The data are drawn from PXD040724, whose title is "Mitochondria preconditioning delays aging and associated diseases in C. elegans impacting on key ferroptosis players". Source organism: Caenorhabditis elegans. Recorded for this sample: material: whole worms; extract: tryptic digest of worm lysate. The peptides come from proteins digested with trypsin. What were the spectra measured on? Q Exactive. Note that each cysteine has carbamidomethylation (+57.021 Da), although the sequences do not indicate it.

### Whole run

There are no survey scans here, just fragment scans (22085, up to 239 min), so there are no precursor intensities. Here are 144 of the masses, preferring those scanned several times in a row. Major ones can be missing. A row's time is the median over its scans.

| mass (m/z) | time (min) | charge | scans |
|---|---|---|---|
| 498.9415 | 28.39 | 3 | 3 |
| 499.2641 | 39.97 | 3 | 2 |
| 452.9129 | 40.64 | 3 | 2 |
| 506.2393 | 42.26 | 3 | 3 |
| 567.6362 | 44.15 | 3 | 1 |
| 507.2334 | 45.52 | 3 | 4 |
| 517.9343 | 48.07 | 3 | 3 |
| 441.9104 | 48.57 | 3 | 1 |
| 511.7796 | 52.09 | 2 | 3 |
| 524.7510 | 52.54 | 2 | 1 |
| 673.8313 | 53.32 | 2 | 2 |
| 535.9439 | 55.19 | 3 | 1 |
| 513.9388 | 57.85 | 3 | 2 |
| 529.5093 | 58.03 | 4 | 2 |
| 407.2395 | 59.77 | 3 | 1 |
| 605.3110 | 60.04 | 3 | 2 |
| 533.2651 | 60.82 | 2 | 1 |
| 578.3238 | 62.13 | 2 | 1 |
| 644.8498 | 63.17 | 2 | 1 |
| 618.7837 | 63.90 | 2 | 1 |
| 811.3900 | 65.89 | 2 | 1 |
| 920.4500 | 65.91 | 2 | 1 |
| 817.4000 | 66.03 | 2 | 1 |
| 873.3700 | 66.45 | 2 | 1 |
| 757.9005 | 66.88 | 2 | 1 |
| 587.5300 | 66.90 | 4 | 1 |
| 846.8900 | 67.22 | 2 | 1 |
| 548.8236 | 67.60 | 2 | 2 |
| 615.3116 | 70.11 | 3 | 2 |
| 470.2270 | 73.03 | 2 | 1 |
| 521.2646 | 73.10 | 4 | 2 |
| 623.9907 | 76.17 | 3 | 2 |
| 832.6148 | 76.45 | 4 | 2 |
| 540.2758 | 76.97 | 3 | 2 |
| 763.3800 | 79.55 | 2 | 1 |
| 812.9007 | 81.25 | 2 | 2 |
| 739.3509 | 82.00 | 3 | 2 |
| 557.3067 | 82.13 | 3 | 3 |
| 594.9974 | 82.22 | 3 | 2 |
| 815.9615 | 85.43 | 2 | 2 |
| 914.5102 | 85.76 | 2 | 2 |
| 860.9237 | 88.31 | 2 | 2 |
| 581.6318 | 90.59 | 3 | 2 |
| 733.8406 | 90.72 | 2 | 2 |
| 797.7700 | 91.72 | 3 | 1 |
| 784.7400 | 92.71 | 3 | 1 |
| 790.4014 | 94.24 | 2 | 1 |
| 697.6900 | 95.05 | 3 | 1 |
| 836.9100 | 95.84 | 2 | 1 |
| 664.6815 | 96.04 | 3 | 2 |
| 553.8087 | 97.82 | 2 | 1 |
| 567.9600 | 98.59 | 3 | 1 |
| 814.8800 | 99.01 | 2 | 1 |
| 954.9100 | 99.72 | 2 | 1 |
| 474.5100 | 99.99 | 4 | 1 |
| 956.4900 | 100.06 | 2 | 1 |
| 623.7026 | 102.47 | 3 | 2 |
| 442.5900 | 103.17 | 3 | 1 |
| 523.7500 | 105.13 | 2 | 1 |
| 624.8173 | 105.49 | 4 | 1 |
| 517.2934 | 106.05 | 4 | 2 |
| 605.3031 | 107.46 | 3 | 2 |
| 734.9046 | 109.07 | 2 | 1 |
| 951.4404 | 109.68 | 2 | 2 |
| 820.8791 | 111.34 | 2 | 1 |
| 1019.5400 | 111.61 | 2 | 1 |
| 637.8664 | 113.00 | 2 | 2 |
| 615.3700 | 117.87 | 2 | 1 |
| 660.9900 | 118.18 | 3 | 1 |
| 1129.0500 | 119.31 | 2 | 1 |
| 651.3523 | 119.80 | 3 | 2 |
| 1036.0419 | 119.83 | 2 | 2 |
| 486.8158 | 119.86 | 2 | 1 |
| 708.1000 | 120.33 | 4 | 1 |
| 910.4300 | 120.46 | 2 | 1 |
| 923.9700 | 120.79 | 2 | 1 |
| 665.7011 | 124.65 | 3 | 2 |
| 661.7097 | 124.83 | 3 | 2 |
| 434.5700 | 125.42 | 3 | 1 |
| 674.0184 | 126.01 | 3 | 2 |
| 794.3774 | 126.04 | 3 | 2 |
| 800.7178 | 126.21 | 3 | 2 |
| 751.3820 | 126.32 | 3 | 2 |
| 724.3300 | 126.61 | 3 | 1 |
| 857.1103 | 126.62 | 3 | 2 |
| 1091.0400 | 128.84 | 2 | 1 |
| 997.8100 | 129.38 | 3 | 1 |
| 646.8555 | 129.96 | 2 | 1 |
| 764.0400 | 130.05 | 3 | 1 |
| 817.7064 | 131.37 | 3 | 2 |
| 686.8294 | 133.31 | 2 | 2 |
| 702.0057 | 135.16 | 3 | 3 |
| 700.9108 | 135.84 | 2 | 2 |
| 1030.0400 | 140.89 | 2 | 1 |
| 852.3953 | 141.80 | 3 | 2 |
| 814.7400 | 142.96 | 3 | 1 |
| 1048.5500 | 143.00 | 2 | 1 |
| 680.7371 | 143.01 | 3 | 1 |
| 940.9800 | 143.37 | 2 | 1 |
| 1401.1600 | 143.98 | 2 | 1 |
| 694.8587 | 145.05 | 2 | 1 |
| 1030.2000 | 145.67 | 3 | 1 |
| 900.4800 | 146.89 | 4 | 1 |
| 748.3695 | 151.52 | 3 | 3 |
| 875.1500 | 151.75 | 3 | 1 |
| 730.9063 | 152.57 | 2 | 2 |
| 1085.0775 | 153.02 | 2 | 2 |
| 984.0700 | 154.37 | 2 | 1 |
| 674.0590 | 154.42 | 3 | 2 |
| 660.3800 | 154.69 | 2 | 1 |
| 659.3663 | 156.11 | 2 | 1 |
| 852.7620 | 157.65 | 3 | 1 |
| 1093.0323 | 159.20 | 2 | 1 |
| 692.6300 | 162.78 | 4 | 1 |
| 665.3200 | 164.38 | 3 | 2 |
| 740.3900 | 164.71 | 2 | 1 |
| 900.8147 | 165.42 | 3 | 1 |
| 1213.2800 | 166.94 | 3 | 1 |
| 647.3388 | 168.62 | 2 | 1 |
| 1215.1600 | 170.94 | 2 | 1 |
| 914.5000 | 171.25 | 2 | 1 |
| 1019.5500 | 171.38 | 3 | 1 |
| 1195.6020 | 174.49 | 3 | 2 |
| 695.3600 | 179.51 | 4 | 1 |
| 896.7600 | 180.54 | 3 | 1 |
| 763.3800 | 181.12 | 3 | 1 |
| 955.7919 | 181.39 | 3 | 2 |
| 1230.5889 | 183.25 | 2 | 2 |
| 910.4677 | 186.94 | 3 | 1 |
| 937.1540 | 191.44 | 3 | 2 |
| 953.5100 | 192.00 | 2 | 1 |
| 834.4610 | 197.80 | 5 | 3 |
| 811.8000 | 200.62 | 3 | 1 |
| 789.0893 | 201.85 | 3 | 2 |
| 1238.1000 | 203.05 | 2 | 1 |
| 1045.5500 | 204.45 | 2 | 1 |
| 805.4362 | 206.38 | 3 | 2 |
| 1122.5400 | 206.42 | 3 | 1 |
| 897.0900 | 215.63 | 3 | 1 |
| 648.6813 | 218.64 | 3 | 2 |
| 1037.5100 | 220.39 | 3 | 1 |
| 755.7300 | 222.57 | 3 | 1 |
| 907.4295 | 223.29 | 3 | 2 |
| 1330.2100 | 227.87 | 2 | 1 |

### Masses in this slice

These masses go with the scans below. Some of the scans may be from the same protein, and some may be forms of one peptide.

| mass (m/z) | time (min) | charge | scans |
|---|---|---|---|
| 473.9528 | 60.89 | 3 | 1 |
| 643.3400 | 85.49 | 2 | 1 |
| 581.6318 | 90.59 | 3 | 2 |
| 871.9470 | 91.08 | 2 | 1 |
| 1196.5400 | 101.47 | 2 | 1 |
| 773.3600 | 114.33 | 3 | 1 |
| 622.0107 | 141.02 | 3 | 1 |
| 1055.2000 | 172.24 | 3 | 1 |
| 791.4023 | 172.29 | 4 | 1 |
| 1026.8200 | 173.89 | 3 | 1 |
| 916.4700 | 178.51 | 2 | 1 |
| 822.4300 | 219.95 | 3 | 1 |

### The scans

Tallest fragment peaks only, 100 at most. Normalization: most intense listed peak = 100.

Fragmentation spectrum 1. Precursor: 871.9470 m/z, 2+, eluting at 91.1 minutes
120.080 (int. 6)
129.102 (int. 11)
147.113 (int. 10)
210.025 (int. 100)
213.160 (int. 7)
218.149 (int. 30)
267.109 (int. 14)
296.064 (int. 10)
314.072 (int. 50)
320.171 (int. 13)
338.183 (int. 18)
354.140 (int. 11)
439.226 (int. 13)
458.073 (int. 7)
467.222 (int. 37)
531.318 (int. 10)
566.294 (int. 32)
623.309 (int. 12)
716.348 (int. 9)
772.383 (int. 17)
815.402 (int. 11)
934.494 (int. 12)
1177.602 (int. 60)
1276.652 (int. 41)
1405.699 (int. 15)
Matched peaks: 147.113 is y1, 218.149 is y2, 531.318 is y5, 934.494 is y8, 1177.602 is y10, 1276.652 is y11, 1405.699 is y12, 815.402 is y14^2, 338.183 is b3, 467.222 is b4, 566.294 is b5, 623.309 is b6, 129.102 is y1-H2O, 320.171 is b3-H2O, 439.226 is a4, 267.109 is internal HE, 354.140 is internal SHE, 120.080 is imm. F
Top candidate: LSHEVGWQFQDVVAK (confidence 99%)

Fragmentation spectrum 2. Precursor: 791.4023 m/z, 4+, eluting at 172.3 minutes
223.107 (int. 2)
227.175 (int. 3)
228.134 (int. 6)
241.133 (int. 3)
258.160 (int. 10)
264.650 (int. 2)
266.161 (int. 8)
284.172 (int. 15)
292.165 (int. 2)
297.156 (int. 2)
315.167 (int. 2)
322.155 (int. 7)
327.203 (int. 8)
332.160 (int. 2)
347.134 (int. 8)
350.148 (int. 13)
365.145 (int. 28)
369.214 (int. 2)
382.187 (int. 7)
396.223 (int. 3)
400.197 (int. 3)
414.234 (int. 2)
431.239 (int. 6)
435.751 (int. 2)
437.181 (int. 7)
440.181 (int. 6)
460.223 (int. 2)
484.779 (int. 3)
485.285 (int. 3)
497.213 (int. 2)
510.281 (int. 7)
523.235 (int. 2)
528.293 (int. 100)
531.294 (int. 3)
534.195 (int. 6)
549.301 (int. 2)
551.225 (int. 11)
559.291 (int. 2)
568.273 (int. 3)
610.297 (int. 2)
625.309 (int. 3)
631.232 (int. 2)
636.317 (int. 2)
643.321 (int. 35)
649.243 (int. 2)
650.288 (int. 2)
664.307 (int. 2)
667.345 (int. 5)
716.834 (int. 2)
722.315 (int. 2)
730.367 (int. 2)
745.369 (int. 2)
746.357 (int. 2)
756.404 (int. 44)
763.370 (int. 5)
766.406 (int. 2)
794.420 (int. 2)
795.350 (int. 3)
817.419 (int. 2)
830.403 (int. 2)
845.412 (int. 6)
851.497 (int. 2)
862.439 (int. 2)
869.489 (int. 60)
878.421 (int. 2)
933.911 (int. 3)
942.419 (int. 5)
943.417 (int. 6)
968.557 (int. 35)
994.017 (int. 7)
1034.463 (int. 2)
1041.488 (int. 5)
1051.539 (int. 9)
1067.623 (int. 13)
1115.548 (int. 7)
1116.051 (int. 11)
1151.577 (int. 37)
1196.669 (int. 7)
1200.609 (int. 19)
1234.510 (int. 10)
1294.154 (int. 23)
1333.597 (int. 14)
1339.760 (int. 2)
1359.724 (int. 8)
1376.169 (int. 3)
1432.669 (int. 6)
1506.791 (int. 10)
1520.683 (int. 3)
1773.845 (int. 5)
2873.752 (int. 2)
Matched peaks: 284.172 is y2, 431.239 is y3, 528.293 is y4, 264.650 is y4^2, 643.321 is y5, 756.404 is y6, 869.489 is y7, 968.557 is y8, 484.779 is y8^2, 1067.623 is y9, 1196.669 is y10, 1359.724 is y11, 1506.791 is y12, 1115.548 is y18^2, 1200.609 is y20^2, 327.203 is b3, 414.234 is b4, 763.370 is b6, 862.439 is b7, 266.161 is y2-H2O, 510.281 is y4-H2O, 625.309 is y5-H2O, 396.223 is b4-H2O, 559.291 is b5-H2O, 745.369 is b6-H2O, 746.357 is b6-NH3, 845.412 is b7-NH3, 227.175 is internal LI, 228.134 is internal LN, 292.165 is internal YK, 297.156 is internal LNS-H2O, 315.167 is internal LNS, 322.155 is internal YW-CO, 347.134 is internal NSY-H2O, 350.148 is internal YW, 365.145 is internal NSY, 382.187 is internal PFH, 437.181 is internal SYW, 440.181 is internal FYE, 497.213 is internal DPFH, 551.225 is internal NSYW, 568.273 is internal KFYE, 485.285 is y8^2 13C, 1116.051 is y18^2 13C
Top candidate: VLNSYWVAEDSTYKFYEVVLIDPFHK (confidence 99%)

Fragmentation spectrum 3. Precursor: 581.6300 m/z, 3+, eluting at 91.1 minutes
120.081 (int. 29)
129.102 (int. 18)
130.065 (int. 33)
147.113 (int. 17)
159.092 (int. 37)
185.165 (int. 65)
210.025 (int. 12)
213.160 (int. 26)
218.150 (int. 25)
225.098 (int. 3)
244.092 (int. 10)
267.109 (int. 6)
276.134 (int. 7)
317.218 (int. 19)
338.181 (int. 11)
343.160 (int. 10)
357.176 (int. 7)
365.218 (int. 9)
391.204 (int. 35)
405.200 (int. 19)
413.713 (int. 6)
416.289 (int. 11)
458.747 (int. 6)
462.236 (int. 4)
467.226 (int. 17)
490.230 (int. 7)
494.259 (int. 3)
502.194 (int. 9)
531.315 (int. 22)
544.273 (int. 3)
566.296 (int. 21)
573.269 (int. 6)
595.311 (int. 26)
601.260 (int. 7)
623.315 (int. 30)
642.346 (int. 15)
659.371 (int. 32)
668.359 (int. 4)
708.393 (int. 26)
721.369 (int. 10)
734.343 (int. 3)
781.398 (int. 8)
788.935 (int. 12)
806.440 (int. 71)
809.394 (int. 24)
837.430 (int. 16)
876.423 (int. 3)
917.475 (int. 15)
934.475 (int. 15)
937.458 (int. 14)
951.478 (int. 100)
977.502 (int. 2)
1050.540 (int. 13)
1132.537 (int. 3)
The same neutral mass as scan 1, at another charge and at about the same time. Recurring here: scan 1's b3, b4, b5, b6, y1, y2 and y5.
Matched peaks: 147.113 is y1, 218.150 is y2, 317.218 is y3, 416.289 is y4, 531.315 is y5, 659.371 is y6, 806.440 is y7, 338.181 is b3, 467.226 is b4, 566.296 is b5, 623.315 is b6, 809.394 is b7, 405.200 is b7^2, 937.458 is b8, 129.102 is y1-H2O, 642.346 is y6-NH3, 917.475 is y8-NH3, 458.747 is y8-H2O^2, 781.398 is a7, 225.098 is internal SH, 244.092 is internal QD, 267.109 is internal HE, 276.134 is internal QF, 343.160 is internal QDV, 490.230 is internal FQDV, 120.081 is imm. F, 159.092 is imm. W
Top candidate: LSHEVGWQFQDVVAK (confidence 90%)

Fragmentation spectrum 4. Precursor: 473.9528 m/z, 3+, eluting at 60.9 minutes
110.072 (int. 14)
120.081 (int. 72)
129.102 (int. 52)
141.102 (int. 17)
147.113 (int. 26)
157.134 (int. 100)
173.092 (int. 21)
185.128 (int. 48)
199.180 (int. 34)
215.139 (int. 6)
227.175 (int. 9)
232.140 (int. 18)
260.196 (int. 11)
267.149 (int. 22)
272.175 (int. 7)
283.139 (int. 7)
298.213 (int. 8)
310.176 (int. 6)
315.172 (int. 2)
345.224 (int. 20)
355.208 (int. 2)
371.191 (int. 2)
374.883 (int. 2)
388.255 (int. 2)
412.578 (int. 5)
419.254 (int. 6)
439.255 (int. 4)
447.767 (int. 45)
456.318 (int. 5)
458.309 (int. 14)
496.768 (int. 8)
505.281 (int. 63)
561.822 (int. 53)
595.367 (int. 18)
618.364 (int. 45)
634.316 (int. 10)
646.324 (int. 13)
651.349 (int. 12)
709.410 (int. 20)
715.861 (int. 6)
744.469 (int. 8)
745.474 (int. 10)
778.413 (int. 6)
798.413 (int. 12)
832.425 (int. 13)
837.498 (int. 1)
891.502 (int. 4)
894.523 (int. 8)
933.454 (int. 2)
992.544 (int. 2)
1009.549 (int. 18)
Matched peaks: 232.140 is y2, 345.224 is y3, 458.309 is y4, 595.367 is y5, 709.410 is y6, 355.208 is y6^2, 837.498 is y7, 419.254 is y7^2, 894.523 is y8, 447.767 is y8^2, 1009.549 is y9, 505.281 is y9^2, 561.822 is y10^2, 374.883 is y10^3, 618.364 is y11^2, 412.578 is y11^3, 185.128 is b2, 298.213 is b3, 439.255 is y8-NH3^2, 496.768 is y9-NH3^2, 157.134 is a2, 199.180 is internal II-CO, 227.175 is internal II, 110.072 is imm. H
Top candidate: AIIIDGKNHLLGR (confidence 99%)

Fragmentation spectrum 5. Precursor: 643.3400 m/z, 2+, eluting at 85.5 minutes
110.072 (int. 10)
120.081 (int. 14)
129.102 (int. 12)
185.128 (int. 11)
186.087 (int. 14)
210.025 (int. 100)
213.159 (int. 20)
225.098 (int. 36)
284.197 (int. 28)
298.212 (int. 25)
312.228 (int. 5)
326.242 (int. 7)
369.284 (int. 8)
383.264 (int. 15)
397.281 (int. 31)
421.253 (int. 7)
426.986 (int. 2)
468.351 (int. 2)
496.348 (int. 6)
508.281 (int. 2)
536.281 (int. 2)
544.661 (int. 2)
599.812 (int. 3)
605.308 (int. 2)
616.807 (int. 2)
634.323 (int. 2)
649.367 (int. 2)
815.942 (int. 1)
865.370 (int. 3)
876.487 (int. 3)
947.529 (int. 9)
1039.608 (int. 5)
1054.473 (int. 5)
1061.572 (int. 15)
Matched peaks: 421.253 is y3, 536.281 is y4, 649.367 is y5, 876.487 is y7, 947.529 is y8, 1061.572 is y9, 599.812 is y10^2, 225.098 is b2, 634.323 is precursor-H2O^2, 110.072 is imm. H, 120.081 is imm. F
Top candidate: SHNANILDFVR (confidence 99%)

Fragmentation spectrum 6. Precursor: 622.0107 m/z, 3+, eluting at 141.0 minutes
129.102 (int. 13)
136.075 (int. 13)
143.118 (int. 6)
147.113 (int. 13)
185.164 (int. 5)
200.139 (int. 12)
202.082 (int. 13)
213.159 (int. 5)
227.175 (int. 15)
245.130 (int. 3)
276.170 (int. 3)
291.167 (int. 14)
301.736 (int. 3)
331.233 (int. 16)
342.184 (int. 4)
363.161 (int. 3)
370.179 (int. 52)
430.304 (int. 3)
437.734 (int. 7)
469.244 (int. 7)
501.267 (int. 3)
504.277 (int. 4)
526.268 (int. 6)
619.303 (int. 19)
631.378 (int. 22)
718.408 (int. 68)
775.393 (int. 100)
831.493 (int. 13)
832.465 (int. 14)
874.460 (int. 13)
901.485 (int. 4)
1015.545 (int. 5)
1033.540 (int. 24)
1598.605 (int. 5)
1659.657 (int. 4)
Matched peaks: 147.113 is y1, 331.233 is y3, 430.304 is y4, 631.378 is y6, 718.408 is y7, 831.493 is y8, 363.161 is b4, 832.465 is b8, 1033.540 is b10, 129.102 is y1-H2O, 200.139 is y2-H2O, 1015.545 is y10-NH3, 901.485 is b9-H2O
Top candidate: SGAFKDLLSNISNSVLAK (confidence 90%)

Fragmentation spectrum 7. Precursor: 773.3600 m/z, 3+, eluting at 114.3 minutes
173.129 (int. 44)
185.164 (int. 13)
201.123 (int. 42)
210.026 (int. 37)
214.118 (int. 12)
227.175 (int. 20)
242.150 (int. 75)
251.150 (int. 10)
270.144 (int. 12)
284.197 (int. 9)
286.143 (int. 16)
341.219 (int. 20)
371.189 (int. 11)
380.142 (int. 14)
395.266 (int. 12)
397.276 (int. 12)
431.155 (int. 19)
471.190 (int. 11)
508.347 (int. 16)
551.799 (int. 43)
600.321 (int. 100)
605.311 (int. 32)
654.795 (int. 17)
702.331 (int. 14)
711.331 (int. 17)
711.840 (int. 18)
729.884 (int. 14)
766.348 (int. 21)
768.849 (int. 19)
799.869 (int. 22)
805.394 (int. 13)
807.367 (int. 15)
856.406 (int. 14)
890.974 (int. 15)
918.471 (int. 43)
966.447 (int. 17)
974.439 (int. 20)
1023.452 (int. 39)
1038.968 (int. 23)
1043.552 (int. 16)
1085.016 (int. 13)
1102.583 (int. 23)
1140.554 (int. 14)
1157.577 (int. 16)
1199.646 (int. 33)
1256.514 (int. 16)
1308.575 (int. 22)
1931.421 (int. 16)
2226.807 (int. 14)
Matched peaks: 605.311 is y5, 807.367 is y7, 1023.452 is y9, 1308.575 is y12, 654.795 is y12^2, 711.331 is y13^2, 768.849 is y14^2, 974.439 is y17^2, 1038.968 is y18^2, 242.150 is b2, 371.189 is b3, 702.331 is y6-H2O, 380.142 is internal TYD
Top candidate: LQEFTYDLGDLTDSDGKNMR (confidence 90%)

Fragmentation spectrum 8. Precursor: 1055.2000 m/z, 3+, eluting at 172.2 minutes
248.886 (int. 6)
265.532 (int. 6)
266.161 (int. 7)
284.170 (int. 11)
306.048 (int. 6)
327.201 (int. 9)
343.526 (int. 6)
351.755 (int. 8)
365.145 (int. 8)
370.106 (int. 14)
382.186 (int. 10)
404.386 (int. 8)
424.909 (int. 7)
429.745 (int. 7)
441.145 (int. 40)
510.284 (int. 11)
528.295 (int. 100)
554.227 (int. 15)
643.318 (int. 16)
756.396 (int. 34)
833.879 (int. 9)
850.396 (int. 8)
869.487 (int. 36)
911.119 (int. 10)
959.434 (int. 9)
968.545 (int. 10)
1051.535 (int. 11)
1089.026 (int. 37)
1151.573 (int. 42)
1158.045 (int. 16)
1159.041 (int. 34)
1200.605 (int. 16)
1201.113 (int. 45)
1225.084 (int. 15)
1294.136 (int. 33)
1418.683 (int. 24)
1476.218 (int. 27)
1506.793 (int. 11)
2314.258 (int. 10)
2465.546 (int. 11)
Matched peaks: 284.170 is y2, 528.295 is y4, 643.318 is y5, 756.396 is y6, 869.487 is y7, 968.545 is y8, 1506.793 is y12, 1200.605 is y20^2, 1418.683 is y23^2, 327.201 is b3, 266.161 is y2-H2O, 1089.026 is b18-H2O^2, 365.145 is internal NSY, 382.186 is internal PFH, 1201.113 is y20^2 13C
Top candidate: VLNSYWVAEDSTYKFYEVVLIDPFHK at M+1 (confidence 85%); else something else (confidence 15%)

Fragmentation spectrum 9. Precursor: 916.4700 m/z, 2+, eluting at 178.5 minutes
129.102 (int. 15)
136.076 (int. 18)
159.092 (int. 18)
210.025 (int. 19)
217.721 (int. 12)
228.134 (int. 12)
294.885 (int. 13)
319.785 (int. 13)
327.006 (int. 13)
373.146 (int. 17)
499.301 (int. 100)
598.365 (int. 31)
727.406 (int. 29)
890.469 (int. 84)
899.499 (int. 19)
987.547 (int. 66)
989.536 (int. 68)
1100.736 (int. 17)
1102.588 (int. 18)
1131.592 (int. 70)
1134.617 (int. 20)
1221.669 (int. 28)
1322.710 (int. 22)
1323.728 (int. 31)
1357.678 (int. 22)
Matched peaks: 499.301 is y4, 598.365 is y5, 987.547 is y8, 1134.617 is y9, 1221.669 is y10, 1322.710 is y11
Top candidate: FGGTFTSFFEIVPNIR (confidence 90%)

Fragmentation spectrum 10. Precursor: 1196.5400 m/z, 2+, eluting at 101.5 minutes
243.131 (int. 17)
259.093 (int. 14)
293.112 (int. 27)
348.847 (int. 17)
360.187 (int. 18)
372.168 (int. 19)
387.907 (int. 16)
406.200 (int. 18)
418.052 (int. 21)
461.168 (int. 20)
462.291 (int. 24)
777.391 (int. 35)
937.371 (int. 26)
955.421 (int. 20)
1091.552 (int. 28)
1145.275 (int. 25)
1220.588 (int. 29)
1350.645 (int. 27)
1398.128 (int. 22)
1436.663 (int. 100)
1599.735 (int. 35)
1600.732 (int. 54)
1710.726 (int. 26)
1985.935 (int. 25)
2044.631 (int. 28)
Matched peaks: nothing assigned
Top candidate: no confident match

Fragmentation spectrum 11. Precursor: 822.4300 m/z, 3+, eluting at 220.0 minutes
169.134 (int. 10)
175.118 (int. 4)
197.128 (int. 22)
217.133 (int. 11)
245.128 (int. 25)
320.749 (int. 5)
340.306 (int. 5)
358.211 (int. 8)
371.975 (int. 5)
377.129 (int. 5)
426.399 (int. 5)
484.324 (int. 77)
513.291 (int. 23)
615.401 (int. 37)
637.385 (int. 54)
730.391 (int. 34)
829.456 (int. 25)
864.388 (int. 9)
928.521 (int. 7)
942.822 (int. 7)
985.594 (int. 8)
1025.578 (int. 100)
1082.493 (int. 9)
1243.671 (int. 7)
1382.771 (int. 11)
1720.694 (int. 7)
Matched peaks: nothing assigned
Top candidate: no peptide assigned

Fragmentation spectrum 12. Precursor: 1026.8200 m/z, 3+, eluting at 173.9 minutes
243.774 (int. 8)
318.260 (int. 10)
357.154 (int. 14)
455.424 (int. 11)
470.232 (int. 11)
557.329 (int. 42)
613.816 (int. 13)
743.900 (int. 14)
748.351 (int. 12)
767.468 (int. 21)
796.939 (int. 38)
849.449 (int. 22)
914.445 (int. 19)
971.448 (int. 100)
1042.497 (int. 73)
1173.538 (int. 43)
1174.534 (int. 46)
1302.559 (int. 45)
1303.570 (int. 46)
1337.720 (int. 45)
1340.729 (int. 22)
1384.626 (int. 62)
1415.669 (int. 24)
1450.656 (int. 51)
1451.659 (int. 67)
Matched peaks: 914.445 is y7, 971.448 is y8, 1042.497 is y9, 1173.538 is y10, 1302.559 is y11, 1415.669 is y12, 1384.626 is y24^2, 1303.570 is b12-NH3, 1174.534 is y10 13C
Top candidate: VPLPGNWDDNPDKTLLEMAGFQFSTER at M+1 (confidence 65%); else VPLPGN(deam)WDDNPDKTLLEMAGFQFSTER (confidence 10%); else VPLPGNWDDN(deam)PDKTLLEMAGFQFSTER (confidence 10%)

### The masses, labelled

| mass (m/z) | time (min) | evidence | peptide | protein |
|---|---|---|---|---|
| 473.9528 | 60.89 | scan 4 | AIIIDGKNHLLGR | rpl-13A |
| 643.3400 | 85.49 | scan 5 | SHNANILDFVR | tsfm-1 |
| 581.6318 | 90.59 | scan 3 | LSHEVGWQFQDVVAK | rpl-13A |
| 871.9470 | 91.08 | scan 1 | LSHEVGWQFQDVVAK | rpl-13A |
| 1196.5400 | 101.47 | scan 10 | unlabelled | - |
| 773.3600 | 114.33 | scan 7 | LQEFTYDLGDLTDSDGKNMR | tsfm-1 |
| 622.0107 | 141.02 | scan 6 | SGAFKDLLSNISNSVLAK | tsfm-1 |
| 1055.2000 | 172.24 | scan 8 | VLNSYWVAEDSTYKFYEVVLIDPFHK at M+1 | rpl-15 |
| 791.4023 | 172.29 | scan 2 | VLNSYWVAEDSTYKFYEVVLIDPFHK | rpl-15 |
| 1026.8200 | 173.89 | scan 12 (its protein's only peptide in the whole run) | VPLPGNWDDNPDKTLLEMAGFQFSTER at M+1 (uncertain) | TLDc domain-containing protein (A0A8S4QCF9) (rests on one peptide) |
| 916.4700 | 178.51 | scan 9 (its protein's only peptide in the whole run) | FGGTFTSFFEIVPNIR | TLDc domain-containing protein (A0A8S4QCF9) (rests on one peptide) |
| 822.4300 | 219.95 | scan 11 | unlabelled | - |

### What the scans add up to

- Scans 1, 3 and 4: 2 peptides of Large ribosomal subunit protein uL13 (rpl-13A, Q27389). These scans cover residues 7-19 and 141-155 of its 202 residues.
- Scans 5, 6 and 7: 3 peptides of Elongation factor Ts, mitochondrial (tsfm-1, Q20819). These scans cover residues 112-129, 141-160 and 300-310 of its 316 residues.
- Scans 9 and 12: 2 peptides of TLDc domain-containing protein (CELE_Y39A3CL.4, A0A8S4QCF9). These scans cover residues 276-291 and 361-387 of its 415 residues.